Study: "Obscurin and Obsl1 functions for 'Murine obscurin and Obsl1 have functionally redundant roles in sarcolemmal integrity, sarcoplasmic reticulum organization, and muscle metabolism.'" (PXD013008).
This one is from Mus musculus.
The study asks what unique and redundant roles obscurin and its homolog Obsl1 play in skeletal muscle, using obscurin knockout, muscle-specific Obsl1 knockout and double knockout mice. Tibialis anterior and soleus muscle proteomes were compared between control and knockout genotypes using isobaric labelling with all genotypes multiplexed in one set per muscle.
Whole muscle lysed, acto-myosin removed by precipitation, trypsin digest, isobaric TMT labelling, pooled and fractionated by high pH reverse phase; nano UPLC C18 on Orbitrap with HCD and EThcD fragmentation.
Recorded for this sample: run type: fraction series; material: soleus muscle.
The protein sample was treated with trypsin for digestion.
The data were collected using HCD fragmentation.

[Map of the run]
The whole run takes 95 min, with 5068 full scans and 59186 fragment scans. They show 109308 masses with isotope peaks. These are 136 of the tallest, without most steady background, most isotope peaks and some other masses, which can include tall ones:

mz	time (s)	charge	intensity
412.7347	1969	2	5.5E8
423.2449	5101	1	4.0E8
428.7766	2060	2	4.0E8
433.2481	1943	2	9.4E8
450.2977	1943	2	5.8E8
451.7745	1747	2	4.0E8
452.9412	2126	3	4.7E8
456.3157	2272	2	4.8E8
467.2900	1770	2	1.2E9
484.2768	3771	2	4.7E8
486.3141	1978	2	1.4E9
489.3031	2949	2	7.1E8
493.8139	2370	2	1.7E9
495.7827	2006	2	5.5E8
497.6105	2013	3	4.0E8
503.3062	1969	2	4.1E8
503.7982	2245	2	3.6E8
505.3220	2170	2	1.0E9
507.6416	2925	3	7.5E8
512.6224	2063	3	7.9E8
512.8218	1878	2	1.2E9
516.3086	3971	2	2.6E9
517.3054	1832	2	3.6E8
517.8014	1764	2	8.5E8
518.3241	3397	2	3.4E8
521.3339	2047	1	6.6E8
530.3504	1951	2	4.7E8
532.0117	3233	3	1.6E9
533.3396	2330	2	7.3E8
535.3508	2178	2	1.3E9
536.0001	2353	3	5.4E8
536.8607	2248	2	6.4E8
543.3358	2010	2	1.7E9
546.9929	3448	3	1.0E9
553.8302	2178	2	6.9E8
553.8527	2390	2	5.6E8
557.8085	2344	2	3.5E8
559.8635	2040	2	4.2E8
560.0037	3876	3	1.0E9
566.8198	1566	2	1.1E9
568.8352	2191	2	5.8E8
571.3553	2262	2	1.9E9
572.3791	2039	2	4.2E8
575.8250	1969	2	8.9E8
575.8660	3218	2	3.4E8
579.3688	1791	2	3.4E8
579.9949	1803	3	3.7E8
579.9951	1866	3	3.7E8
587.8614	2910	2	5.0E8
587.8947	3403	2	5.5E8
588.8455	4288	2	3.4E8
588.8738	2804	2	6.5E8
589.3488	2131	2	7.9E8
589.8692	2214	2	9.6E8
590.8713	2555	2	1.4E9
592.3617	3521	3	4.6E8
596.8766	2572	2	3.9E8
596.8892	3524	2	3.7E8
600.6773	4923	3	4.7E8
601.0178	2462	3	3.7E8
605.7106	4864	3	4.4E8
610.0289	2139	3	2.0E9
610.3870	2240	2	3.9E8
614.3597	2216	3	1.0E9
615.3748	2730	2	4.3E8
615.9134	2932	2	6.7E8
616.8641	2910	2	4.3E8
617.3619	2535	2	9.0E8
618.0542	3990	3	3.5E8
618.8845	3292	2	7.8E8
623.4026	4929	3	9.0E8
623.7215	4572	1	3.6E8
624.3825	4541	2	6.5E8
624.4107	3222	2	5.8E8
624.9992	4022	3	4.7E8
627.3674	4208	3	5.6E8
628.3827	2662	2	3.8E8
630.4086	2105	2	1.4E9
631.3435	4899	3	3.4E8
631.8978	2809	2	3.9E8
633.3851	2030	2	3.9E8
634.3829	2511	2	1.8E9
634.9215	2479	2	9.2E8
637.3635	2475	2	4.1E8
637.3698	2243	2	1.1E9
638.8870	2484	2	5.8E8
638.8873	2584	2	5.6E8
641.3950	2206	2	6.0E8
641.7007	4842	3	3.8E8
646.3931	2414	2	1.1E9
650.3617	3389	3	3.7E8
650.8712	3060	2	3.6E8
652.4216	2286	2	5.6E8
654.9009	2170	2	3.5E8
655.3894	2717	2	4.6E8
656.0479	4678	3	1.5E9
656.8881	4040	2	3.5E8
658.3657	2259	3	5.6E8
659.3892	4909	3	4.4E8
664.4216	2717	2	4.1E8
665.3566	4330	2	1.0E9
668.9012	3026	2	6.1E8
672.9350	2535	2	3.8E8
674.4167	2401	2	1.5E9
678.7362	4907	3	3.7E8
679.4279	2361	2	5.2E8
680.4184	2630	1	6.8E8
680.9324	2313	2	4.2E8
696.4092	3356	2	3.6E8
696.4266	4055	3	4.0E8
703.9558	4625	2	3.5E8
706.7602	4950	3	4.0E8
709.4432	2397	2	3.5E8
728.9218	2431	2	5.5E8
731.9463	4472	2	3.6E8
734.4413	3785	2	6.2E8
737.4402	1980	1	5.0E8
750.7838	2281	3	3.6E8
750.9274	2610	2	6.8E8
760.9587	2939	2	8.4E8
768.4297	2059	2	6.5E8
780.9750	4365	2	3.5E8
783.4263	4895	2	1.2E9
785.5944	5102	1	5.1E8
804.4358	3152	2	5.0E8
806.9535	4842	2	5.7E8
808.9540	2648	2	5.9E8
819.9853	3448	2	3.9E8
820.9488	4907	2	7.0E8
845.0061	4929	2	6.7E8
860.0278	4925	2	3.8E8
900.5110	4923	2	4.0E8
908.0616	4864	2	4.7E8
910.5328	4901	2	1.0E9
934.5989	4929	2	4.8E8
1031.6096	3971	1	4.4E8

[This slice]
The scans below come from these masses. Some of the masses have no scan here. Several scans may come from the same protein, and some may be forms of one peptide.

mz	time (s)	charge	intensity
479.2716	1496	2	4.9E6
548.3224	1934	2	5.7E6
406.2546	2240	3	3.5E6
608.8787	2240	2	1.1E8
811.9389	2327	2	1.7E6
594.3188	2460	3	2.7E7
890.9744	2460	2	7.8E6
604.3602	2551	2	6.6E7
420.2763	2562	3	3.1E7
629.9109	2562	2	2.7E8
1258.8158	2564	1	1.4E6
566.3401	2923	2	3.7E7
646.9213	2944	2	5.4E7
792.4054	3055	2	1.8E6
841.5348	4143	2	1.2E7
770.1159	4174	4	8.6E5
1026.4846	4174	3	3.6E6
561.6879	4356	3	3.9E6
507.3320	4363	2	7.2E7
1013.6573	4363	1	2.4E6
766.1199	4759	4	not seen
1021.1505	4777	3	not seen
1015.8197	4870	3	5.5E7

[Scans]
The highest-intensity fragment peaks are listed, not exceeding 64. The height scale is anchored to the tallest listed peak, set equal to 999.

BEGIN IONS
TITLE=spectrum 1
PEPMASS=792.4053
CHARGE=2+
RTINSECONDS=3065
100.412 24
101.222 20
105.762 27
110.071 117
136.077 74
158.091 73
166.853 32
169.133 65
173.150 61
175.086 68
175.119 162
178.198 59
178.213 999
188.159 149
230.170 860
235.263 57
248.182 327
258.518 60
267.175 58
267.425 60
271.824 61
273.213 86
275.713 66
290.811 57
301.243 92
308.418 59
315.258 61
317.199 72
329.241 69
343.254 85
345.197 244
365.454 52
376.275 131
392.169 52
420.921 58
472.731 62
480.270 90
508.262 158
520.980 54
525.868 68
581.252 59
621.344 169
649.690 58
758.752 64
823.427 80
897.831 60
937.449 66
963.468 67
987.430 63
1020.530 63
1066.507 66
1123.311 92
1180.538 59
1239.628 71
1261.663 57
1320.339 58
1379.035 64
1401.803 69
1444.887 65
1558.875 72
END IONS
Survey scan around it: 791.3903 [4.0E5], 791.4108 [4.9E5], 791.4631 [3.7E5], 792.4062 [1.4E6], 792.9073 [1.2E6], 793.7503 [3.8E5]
Explained peaks: 175.119 y1; 963.468 y8; 1239.628 y10; 345.197 b1; 508.262 b2; 621.344 b3; 823.427 b4; 937.449 b5; 158.091 y1-NH3; 317.199 a1; 480.270 a2; 136.077 immonium Y; 230.170 whole tag
Proposed sequence: [+229.1629]-DYIW[+15.9949]NTLNSGR
Match confidence: fairly high, 90%
Next best: n/a
Source protein: Citrate synthase, mitochondrial (Cs, Q9CZU6)

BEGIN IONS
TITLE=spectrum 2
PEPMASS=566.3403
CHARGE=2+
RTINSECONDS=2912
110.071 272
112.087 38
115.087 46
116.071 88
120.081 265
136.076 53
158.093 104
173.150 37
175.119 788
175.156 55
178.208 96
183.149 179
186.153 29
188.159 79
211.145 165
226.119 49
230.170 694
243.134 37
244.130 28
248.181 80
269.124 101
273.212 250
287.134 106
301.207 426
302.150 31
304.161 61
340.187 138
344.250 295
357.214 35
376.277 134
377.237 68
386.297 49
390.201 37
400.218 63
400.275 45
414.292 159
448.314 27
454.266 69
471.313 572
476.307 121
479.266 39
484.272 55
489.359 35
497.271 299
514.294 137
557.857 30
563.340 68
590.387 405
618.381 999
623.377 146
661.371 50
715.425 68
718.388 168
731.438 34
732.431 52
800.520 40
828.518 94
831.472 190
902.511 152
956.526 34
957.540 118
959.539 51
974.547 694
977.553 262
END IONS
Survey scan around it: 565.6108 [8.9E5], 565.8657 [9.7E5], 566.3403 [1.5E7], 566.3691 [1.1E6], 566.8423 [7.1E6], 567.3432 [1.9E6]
Explained peaks: 175.119 y1; 304.161 y2; 514.294 y4; 661.371 y5; 718.388 y6; 831.472 y7; 301.207 b1; 414.292 b2; 471.313 b3; 618.381 b4; 828.518 b6; 158.093 y1-NH3; 287.134 y2-NH3; 400.218 y3-NH3; 497.271 y4-NH3; 273.212 a1; 386.297 a2; 590.387 a4; 800.520 a6; 183.149 int. PL-CO; 211.145 int. PL; 243.134 int. LE; 302.150 int. GFP; 340.187 int. PLE; 112.087 immonium R-NH3; 120.081 immonium F; 230.170 whole tag
Proposed sequence: [+229.1629]-ALGFPLER
Match confidence: high, 99%
Next best: n/a
Source protein: Citrate synthase, mitochondrial (Cs, Q9CZU6)

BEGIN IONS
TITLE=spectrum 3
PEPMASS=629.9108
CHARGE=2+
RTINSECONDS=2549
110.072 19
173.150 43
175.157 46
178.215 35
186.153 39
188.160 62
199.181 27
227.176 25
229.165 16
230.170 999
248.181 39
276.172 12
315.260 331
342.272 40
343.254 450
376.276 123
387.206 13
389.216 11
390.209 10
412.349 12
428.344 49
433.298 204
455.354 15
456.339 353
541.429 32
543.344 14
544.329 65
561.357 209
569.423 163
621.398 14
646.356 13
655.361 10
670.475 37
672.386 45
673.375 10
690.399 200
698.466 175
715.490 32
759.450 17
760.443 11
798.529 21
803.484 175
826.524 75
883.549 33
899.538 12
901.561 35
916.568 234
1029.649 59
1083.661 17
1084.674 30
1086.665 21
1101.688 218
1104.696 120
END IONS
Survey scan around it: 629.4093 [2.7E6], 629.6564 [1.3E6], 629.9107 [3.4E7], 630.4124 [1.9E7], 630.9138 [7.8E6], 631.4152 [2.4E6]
Explained peaks: 376.276 y1; 433.298 y2; 561.357 y3; 690.399 y4; 803.484 y5; 916.568 y6; 343.254 b1; 456.339 b2; 569.423 b3; 698.466 b4; 826.524 b5; 883.549 b6; 543.344 y3-H2O; 544.329 y3-NH3; 672.386 y4-H2O; 673.375 y4-NH3; 899.538 y6-NH3; 315.260 a1; 428.344 a2; 541.429 a3; 670.475 a4; 798.529 a5; 621.398 prec-NH3++; 199.181 int. LL-CO; 227.176 int. LL; 230.170 whole tag
Proposed sequence: [+229.1629]-ILLEQGK[+229.1629]
Match confidence: high, 98%
Next best: n/a
Source protein: Citrate synthase, mitochondrial (Cs, Q9CZU6) (or a close relative)

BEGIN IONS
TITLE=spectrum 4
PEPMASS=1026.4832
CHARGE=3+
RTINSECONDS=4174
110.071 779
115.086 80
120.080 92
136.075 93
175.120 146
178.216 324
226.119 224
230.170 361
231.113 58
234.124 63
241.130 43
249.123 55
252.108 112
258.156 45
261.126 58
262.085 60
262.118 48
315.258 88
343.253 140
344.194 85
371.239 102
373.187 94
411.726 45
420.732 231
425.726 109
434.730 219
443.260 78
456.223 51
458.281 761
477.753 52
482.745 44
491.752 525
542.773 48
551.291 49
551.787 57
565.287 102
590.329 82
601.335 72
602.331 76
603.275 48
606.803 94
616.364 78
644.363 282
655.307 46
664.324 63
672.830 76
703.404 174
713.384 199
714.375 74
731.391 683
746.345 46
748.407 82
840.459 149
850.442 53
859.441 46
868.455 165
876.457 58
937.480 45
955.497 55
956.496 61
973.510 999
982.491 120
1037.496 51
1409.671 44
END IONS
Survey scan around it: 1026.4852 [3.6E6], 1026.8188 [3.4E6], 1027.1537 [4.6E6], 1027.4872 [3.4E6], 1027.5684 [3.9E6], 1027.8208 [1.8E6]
Explained peaks: 175.120 y1; 1037.496 y8; 343.253 b1; 458.281 b2; 644.363 b3; 731.391 b4; 868.455 b5; 434.730 b5++; 982.491 b6; 491.752 b6++; 565.287 b7++; 672.830 b9++; 746.345 b10++; 258.156 y2-CH4SO; 371.239 y3-CH4SO; 876.457 y7-CH4SO; 973.510 y8-CH4SO; 1409.671 y12-CH4SO; 713.384 b4-H2O; 850.442 b5-H2O; 425.726 b5-H2O++; 482.745 b6-H2O++; 606.803 b8-H2O++; 664.324 b9-NH3++; 315.258 a1; 616.364 a3; 840.459 a5; 226.119 int. PQ; 231.113 int. FT-H2O; 234.124 int. NF-CO; 249.123 int. FT; 252.108 int. HN; 261.126 int. M[+15.9949]L; 262.085 int. NM[+15.9949]; 262.118 int. NF; 373.187 int. PQF; 603.275 int. PQFTE; 110.071 immonium H; 120.080 immonium F; 136.075 immonium Y; 230.170 whole tag
Proposed sequence: [+229.1629]-LDWSHNFTNM[+15.9949]LGYTDPQFTELM[+15.9949]R
Match confidence: high, 99%
Next best: n/a
Source protein: Citrate synthase, mitochondrial (Cs, Q9CZU6)

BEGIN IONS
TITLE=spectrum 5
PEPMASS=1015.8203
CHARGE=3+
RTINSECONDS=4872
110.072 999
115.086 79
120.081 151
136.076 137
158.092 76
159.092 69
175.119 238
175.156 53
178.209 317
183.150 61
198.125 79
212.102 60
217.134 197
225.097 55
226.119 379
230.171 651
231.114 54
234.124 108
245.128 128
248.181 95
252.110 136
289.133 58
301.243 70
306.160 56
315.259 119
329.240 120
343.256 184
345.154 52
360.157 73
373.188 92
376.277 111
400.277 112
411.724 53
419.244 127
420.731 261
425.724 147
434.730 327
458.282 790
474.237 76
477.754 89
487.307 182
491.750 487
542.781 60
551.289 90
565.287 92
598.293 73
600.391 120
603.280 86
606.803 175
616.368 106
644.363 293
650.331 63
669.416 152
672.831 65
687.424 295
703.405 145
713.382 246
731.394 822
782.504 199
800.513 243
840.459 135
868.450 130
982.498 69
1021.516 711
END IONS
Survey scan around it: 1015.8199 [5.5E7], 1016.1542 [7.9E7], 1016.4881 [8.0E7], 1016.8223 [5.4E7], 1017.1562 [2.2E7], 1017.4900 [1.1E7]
Against scan 4, this peptide measures about 31.99 Da lighter. Shared peaks include that scan's b4, b5, b5++, b6, b6++, b7++, b9++ and y1.
Explained peaks: 175.119 y1; 306.160 y2; 419.244 y3; 1021.516 y8; 343.256 b1; 458.282 b2; 644.363 b3; 731.394 b4; 868.450 b5; 434.730 b5++; 982.498 b6; 491.750 b6++; 565.287 b7++; 672.831 b9++; 158.092 y1-NH3; 289.133 y2-NH3; 713.382 b4-H2O; 425.724 b5-H2O++; 606.803 b8-H2O++; 315.259 a1; 616.368 a3; 840.459 a5; 198.125 int. PQ-CO; 225.097 int. SH; 226.119 int. PQ; 252.110 int. HN; 373.188 int. PQF; 474.237 int. PQFT; 603.280 int. PQFTE; 110.072 immonium H; 120.081 immonium F; 136.076 immonium Y; 159.092 immonium W; 230.171 whole tag
Proposed sequence: [+229.1629]-LDWSHNFTNMLGYTDPQFTELMR
Match confidence: high, 99%
Next best: n/a
Source protein: Citrate synthase, mitochondrial (Cs, Q9CZU6)

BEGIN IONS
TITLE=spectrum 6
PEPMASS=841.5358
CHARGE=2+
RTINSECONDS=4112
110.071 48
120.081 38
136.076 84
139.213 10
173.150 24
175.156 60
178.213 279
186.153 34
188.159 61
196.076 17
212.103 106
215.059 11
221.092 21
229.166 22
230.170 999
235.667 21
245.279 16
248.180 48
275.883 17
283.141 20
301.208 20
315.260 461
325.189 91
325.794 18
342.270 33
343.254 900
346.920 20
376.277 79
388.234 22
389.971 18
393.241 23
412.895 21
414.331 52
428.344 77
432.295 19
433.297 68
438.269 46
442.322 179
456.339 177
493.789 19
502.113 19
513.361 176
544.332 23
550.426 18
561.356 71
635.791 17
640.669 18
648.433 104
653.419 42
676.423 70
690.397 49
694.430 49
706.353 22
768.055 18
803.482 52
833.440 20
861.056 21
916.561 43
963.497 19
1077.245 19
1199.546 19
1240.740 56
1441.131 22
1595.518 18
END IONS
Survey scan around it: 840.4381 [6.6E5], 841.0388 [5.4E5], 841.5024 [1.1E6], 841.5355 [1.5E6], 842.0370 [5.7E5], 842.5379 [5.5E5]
Against scan 3, the neutral mass is about 423.25 Da heavier. The peaks in common include that scan's b1, y1, y2, y3, y4, y5 and y6.
Explained peaks: 376.277 y1; 433.297 y2; 561.356 y3; 690.397 y4; 803.482 y5; 916.561 y6; 1240.740 y9; 343.254 b1; 442.322 b2; 653.419 b4; 544.332 y3-NH3; 393.241 y5-H2O++; 315.260 a1; 414.331 a2; 325.189 int. PNI; 438.269 int. PNIL; 230.170 whole tag
Proposed sequence: [+229.1629]-IVPNILLEQGK[+229.1629]
Match confidence: high, 99%
Next best: n/a
Source protein: Citrate synthase, mitochondrial (Cs, Q9CZU6)

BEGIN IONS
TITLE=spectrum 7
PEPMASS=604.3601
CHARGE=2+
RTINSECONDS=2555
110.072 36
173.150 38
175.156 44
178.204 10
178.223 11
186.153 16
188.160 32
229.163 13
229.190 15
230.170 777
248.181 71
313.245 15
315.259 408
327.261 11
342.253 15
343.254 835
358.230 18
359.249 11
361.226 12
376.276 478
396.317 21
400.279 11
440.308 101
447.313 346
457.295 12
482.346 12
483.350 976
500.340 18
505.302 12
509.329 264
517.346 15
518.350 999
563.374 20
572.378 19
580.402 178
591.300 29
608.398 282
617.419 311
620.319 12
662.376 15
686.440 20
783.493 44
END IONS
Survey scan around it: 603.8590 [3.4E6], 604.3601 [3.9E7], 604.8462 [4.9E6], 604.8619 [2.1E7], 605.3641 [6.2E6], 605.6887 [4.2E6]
Explained peaks: 376.276 y1; 447.313 y2; 518.350 y3; 617.419 y4; 343.254 b1; 440.308 b2; 591.300 b3; 359.249 y1-NH3; 500.340 y3-H2O; 315.259 a1; 230.170 whole tag
Proposed sequence: [+229.1629]-LPC[+47.9847]VAAK[+229.1629]
Match confidence: fairly high, 90%
Next best: n/a
Source protein: Citrate synthase, mitochondrial (Cs, Q9CZU6)

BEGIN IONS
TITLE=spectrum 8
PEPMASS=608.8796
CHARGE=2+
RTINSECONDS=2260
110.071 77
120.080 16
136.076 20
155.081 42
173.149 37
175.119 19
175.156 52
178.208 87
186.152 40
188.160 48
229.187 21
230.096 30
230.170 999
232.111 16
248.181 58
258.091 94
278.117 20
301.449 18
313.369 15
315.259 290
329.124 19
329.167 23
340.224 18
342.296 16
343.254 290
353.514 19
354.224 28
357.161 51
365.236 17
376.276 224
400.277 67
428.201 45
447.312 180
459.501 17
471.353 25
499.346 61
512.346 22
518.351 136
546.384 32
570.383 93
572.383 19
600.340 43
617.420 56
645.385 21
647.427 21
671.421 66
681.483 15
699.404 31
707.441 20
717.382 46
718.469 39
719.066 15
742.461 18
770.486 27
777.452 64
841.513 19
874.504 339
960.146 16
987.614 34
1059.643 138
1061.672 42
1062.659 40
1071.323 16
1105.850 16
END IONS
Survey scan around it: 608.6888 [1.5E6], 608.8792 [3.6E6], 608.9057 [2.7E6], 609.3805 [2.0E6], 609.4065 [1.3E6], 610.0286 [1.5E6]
Relative to scan 7, the neutral mass is about 9.04 Da heavier. Shared peaks include scan 7's b1, y1, y2, y3 and y4. Moved by the same mass: that scan's b3 to 600.340.
Explained peaks: 376.276 y1; 447.312 y2; 518.351 y3; 617.420 y4; 777.452 y5; 874.504 y6; 343.254 b1; 600.340 b3; 699.404 b4; 315.259 a1; 357.161 int. PC[+57.0215]V; 230.170 whole tag
Proposed sequence: [+229.1629]-LPC[+57.0215]VAAK[+229.1629]
Match confidence: high, 99%
Next best: n/a
Source protein: Citrate synthase, mitochondrial (Cs, Q9CZU6)

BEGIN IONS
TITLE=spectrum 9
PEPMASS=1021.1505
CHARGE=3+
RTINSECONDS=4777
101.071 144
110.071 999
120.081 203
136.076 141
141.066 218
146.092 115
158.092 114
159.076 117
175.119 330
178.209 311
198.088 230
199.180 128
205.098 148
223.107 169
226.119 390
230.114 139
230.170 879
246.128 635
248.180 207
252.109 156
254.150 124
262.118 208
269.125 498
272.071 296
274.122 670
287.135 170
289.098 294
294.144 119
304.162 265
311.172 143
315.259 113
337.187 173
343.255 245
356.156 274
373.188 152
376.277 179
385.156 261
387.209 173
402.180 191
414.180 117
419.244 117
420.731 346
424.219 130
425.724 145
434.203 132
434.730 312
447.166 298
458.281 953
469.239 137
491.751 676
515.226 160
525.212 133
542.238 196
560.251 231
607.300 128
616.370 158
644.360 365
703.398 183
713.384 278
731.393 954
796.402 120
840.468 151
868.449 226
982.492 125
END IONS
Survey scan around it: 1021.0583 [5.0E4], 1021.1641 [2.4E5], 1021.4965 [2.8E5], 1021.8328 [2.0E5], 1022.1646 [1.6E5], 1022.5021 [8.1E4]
Against scan 4, this peptide measures about 16.00 Da lighter. Shared peaks include scan 4's b2, b3, b4, b5, b5++, b6, b6++ and y1.
Explained peaks: 175.119 y1; 419.244 y3; 796.402 y6; 343.255 b1; 458.281 b2; 644.360 b3; 731.393 b4; 868.449 b5; 434.730 b5++; 982.492 b6; 491.751 b6++; 158.092 y1-NH3; 713.384 b4-H2O; 425.724 b5-H2O++; 607.300 b8-NH3++; 315.259 a1; 616.370 a3; 703.398 a4; 226.119 int. PQ; 252.109 int. HN; 262.118 int. NF; 373.188 int. PQF; 101.071 immonium Q; 110.071 immonium H; 120.081 immonium F; 136.076 immonium Y; 230.170 whole tag
Proposed sequence: [+229.1629]-LDWSHNFTNM[+15.9949]LGYTDPQFTELMR
Match confidence: fairly high, 90%
Next best: n/a
Source protein: Citrate synthase, mitochondrial (Cs, Q9CZU6)

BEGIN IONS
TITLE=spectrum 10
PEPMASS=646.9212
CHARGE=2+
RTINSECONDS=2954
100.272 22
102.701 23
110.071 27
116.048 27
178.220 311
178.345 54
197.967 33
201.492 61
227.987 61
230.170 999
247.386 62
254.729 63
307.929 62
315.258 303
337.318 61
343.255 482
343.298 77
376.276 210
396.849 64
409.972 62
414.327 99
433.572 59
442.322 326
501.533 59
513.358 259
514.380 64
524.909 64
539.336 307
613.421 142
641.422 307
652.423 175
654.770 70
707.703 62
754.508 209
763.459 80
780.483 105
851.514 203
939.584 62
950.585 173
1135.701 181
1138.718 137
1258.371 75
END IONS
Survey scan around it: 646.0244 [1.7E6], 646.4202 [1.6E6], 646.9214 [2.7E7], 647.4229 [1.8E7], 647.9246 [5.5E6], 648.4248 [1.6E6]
Explained peaks: 376.276 y1; 539.336 y2; 652.423 y3; 780.483 y4; 851.514 y5; 950.585 y6; 343.255 b1; 442.322 b2; 513.358 b3; 641.422 b4; 754.508 b5; 763.459 y4-NH3; 315.258 a1; 414.327 a2; 613.421 a4; 230.170 whole tag
Proposed sequence: [+229.1629]-LVAQLYK[+229.1629]
Match confidence: high, 99%
Next best: n/a
Source protein: Citrate synthase, mitochondrial (Cs, Q9CZU6)

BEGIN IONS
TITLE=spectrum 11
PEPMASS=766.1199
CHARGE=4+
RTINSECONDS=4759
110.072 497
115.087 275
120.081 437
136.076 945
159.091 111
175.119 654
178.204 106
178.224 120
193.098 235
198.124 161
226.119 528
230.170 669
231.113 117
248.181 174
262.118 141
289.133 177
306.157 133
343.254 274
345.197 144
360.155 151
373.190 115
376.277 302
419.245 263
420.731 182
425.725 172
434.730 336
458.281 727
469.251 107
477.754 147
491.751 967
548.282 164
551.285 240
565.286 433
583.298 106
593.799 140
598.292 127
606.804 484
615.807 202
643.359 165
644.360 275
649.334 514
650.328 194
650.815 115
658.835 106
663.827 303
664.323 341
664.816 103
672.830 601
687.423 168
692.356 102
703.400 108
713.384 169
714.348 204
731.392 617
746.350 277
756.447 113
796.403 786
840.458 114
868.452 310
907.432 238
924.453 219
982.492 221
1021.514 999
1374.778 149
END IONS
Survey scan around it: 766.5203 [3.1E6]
Same neutral mass as scan 9, at another charge and at about the same time. The peaks in common include scan 9's b4, b5, b5++, b6, b6++, y1, y3 and y6.
Explained peaks: 175.119 y1; 306.157 y2; 419.245 y3; 548.282 y4; 649.334 y5; 796.403 y6; 924.453 y7; 1021.514 y8; 343.254 b1; 458.281 b2; 644.360 b3; 731.392 b4; 868.452 b5; 434.730 b5++; 982.492 b6; 491.751 b6++; 565.286 b7++; 615.807 b8++; 672.830 b9++; 746.350 b10++; 289.133 y2-NH3; 907.432 y7-NH3; 713.384 b4-H2O; 425.725 b5-H2O++; 606.804 b8-H2O++; 663.827 b9-H2O++; 664.323 b9-NH3++; 703.400 a4; 840.458 a5; 198.124 int. PQ-CO; 226.119 int. PQ; 262.118 int. NF; 110.072 immonium H; 120.081 immonium F; 136.076 immonium Y; 159.091 immonium W; 230.170 whole tag
Proposed sequence: [+229.1629]-LDWSHNFTNM[+15.9949]LGYTDPQFTELMR
Match confidence: fairly high, 90%
Next best: n/a
Source protein: Citrate synthase, mitochondrial (Cs, Q9CZU6)

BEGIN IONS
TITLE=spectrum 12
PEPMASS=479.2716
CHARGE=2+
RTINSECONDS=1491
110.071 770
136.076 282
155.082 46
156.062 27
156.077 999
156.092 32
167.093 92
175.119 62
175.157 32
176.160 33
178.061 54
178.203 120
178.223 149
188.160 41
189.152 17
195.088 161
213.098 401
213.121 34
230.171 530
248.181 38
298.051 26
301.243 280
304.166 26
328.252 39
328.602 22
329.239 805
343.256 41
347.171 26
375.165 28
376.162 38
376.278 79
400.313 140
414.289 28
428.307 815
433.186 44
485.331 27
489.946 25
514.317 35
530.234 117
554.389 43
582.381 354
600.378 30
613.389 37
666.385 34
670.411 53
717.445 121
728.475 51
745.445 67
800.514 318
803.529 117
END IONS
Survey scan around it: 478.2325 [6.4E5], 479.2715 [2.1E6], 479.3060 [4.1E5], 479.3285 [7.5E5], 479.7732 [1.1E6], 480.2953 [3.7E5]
Explained peaks: 156.077 y1; 213.098 y2; 376.162 y3; 433.186 y4; 530.234 y5; 329.239 b1; 428.307 b2; 582.381 b4; 745.445 b5; 195.088 y2-H2O; 301.243 a1; 400.313 a2; 554.389 a4; 717.445 a5; 155.082 int. PG; 375.165 int. PGYG; 110.071 immonium H; 136.076 immonium Y; 230.171 whole tag
Proposed sequence: [+229.1629]-VVPGYGH
Match confidence: high, 99%
Next best: n/a
Source protein: Citrate synthase, mitochondrial (Cs, Q9CZU6)

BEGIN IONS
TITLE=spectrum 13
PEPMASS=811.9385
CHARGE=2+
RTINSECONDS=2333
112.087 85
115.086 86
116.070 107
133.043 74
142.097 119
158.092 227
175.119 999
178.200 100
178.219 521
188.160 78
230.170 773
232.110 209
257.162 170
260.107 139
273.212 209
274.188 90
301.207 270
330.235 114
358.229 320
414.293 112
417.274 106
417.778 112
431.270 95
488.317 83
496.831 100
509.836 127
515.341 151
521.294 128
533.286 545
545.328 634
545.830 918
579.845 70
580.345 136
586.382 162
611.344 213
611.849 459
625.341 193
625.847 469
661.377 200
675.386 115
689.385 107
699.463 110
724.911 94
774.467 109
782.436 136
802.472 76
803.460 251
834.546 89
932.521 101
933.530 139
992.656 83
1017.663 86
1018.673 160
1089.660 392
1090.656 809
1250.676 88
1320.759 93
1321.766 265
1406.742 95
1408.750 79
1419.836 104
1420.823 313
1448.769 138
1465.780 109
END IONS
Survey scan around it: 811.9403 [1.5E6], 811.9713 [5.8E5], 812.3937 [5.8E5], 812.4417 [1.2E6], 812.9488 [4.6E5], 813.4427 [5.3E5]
Explained peaks: 175.119 y1; 301.207 b1; 414.293 b2; 515.341 b3; 586.382 b4; 699.463 b5; 1448.769 b12; 158.092 y1-NH3; 273.212 a1; 112.087 immonium R-NH3; 230.170 whole tag
Proposed sequence: [+229.1629]-AITALNSESNFAR
Match confidence: high, 99%
Next best: n/a
Source protein: Citrate synthase, mitochondrial (Cs, Q9CZU6)

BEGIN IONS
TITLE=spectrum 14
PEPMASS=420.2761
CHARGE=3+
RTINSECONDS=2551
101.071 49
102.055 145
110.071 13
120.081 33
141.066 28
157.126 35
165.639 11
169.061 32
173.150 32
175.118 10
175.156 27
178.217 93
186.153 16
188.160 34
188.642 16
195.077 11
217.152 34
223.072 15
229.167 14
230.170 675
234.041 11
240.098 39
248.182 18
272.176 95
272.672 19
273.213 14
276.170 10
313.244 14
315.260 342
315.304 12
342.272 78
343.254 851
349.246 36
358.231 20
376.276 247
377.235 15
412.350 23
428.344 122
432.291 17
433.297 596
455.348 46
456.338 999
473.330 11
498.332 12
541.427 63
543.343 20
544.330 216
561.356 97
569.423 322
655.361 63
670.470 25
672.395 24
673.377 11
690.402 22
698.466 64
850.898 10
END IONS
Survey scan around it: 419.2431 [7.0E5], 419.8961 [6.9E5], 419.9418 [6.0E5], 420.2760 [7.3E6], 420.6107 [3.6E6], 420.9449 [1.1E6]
Same neutral mass as scan 3, in a different charge state and at about the same time. Recurring here: that scan's b1, b2, b3, b4, y1, y2, y3 and y4.
Explained peaks: 376.276 y1; 188.642 y1++; 433.297 y2; 217.152 y2++; 561.356 y3; 690.402 y4; 343.254 b1; 456.338 b2; 569.423 b3; 698.466 b4; 543.343 y3-H2O; 544.330 y3-NH3; 272.672 y3-NH3++; 673.377 y4-NH3; 315.260 a1; 428.344 a2; 541.427 a3; 670.470 a4; 101.071 immonium Q; 102.055 immonium E; 230.170 whole tag
Proposed sequence: [+229.1629]-ILLEQGK[+229.1629]
Match confidence: fairly high, 95%
Next best: n/a
Source protein: Citrate synthase, mitochondrial (Cs, Q9CZU6) (or a close relative)

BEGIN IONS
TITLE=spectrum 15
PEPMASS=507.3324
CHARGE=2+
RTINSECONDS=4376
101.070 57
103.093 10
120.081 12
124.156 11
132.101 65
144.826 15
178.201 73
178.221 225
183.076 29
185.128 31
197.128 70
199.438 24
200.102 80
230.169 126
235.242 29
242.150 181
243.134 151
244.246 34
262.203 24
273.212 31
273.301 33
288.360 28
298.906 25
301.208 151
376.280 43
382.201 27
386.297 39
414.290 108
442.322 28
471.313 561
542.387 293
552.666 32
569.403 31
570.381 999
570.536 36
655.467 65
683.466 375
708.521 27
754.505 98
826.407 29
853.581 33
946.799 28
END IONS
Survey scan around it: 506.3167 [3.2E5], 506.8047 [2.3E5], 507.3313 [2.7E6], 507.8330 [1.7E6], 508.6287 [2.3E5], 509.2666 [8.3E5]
Explained peaks: 132.101 y1; 301.208 b1; 414.290 b2; 471.313 b3; 570.381 b4; 683.466 b5; 754.505 b6; 242.150 y2-H2O; 243.134 y2-NH3; 273.212 a1; 386.297 a2; 542.387 a4; 655.467 a5; 185.128 int. LA; 200.102 int. AQ; 101.070 immonium Q; 230.169 whole tag
Proposed sequence: [+229.1629]-ALGVLAQL
Match confidence: high, 99%
Next best: n/a
Source protein: Citrate synthase, mitochondrial (Cs, Q9CZU6)

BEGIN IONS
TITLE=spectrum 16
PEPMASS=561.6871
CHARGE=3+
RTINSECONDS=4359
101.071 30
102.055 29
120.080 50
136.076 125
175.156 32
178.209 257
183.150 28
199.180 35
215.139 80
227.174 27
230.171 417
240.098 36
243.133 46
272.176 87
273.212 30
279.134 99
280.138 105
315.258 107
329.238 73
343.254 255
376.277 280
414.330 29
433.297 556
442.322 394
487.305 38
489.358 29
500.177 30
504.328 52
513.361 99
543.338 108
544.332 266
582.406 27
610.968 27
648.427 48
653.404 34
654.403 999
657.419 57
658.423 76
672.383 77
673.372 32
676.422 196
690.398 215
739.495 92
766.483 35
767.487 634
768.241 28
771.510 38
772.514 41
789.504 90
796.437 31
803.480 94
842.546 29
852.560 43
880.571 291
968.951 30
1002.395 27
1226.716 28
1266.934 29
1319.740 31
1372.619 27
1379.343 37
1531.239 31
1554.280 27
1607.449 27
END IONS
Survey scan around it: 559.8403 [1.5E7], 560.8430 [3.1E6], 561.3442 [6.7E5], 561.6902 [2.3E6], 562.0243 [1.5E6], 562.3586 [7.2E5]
Compared with scan 3, the neutral mass is about 424.23 Da heavier. Shared peaks include scan 3's b1, y1, y2, y4 and y5. Shifted by that mass: that scan's b2 to 880.571 (b6 here).
Explained peaks: 376.277 y1; 433.297 y2; 690.398 y4; 803.480 y5; 343.254 b1; 442.322 b2; 654.403 b4; 767.487 b5; 880.571 b6; 544.332 y3-NH3; 672.383 y4-H2O; 673.372 y4-NH3; 315.258 a1; 414.330 a2; 739.495 a5; 199.180 int. IL-CO; 215.139 int. LE-CO; 227.174 int. IL; 243.133 int. LE; 101.071 immonium Q; 102.055 immonium E; 230.171 whole tag
Proposed sequence: [+229.1629]-IVPDILLEQGK[+229.1629]
Match confidence: high, 99%
Next best: n/a
Source protein: Citrate synthase, mitochondrial (Cs, Q9CZU6) (or a close relative)

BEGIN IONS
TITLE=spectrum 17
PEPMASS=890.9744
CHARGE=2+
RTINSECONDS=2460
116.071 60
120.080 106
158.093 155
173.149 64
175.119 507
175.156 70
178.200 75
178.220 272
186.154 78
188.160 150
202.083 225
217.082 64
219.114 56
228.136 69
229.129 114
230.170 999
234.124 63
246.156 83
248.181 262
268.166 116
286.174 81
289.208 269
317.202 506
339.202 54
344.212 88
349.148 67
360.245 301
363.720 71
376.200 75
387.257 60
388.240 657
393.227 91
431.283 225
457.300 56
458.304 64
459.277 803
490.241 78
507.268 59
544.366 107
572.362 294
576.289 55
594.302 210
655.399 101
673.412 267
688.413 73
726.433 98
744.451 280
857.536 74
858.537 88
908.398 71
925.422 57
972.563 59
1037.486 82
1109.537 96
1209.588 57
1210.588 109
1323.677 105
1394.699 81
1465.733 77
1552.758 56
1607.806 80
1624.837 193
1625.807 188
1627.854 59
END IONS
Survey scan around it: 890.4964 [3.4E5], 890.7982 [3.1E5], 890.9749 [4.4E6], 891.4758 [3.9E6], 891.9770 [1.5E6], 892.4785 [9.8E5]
Compared with scan 13, the neutral mass is about 158.07 Da heavier. The peaks in common include that scan's y1. Moved by the same mass: that scan's b1 to 459.277 (b3 here), b2 to 572.362 (b4 here), b3 to 673.412 (b5 here), b4 to 744.451 (b6 here), b5 to 857.536 (b7 here).
Explained peaks: 175.119 y1; 246.156 y2; 393.227 y3; 507.268 y4; 594.302 y5; 1209.588 y11; 317.202 b1; 388.240 b2; 459.277 b3; 572.362 b4; 673.412 b5; 744.451 b6; 857.536 b7; 158.093 y1-NH3; 229.129 y2-NH3; 376.200 y3-NH3; 490.241 y4-NH3; 576.289 y5-H2O; 655.399 b5-H2O; 726.433 b6-H2O; 289.208 a1; 360.245 a2; 431.283 a3; 544.366 a4; 202.083 int. NS; 217.082 int. SE; 219.114 int. FA; 228.136 int. LN; 268.166 int. AIT-H2O; 286.174 int. AIT; 120.080 immonium F; 230.170 whole tag
Proposed sequence: [+229.1629]-SAAITALNSESNFAR
Match confidence: high, 99%
Next best: n/a
Source protein: Citrate synthase, mitochondrial (Cs, Q9CZU6)

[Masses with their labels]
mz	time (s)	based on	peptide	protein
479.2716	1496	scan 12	[+229.1629]-VVPGYGH	Cs
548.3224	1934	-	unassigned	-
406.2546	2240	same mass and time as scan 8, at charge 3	[+229.1629]-LPC[+57.0215]VAAK[+229.1629]	Cs
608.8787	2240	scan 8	[+229.1629]-LPC[+57.0215]VAAK[+229.1629]	Cs
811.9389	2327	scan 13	[+229.1629]-AITALNSESNFAR	Cs
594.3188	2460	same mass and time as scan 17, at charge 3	[+229.1629]-SAAITALNSESNFAR	Cs
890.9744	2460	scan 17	[+229.1629]-SAAITALNSESNFAR	Cs
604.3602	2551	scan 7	[+229.1629]-LPC[+47.9847]VAAK[+229.1629]	Cs
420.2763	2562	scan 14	[+229.1629]-ILLEQGK[+229.1629]	Cs (or a close relative)
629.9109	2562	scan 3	[+229.1629]-ILLEQGK[+229.1629]	Cs (or a close relative)
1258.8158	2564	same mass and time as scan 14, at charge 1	[+229.1629]-ILLEQGK[+229.1629]	Cs (or a close relative)
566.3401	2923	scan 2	[+229.1629]-ALGFPLER	Cs
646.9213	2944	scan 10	[+229.1629]-LVAQLYK[+229.1629]	Cs
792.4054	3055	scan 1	[+229.1629]-DYIW[+15.9949]NTLNSGR	Cs
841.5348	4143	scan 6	[+229.1629]-IVPNILLEQGK[+229.1629]	Cs
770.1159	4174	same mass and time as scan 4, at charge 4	[+229.1629]-LDWSHNFTNM[+15.9949]LGYTDPQFTELM[+15.9949]R	Cs
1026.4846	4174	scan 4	[+229.1629]-LDWSHNFTNM[+15.9949]LGYTDPQFTELM[+15.9949]R	Cs
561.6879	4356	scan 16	[+229.1629]-IVPDILLEQGK[+229.1629]	Cs (or a close relative)
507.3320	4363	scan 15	[+229.1629]-ALGVLAQL	Cs
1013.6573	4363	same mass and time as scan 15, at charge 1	[+229.1629]-ALGVLAQL	Cs
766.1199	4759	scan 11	[+229.1629]-LDWSHNFTNM[+15.9949]LGYTDPQFTELMR	Cs
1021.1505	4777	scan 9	[+229.1629]-LDWSHNFTNM[+15.9949]LGYTDPQFTELMR	Cs
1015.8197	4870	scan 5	[+229.1629]-LDWSHNFTNMLGYTDPQFTELMR	Cs

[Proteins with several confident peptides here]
- Scans 1, 2, 3, 4, 5, 6, 7, 8, 9, 10, 11, 12, 13, 14, 15, 16 and 17: 12 peptides of Citrate synthase, mitochondrial (Cs, Q9CZU6). These scans cover residues 169-183, 209-215, 234-256, 330-347, 376-393, 429-436 and 441-448 of its 464 residues. 2 of the peptides could also come from a close relative.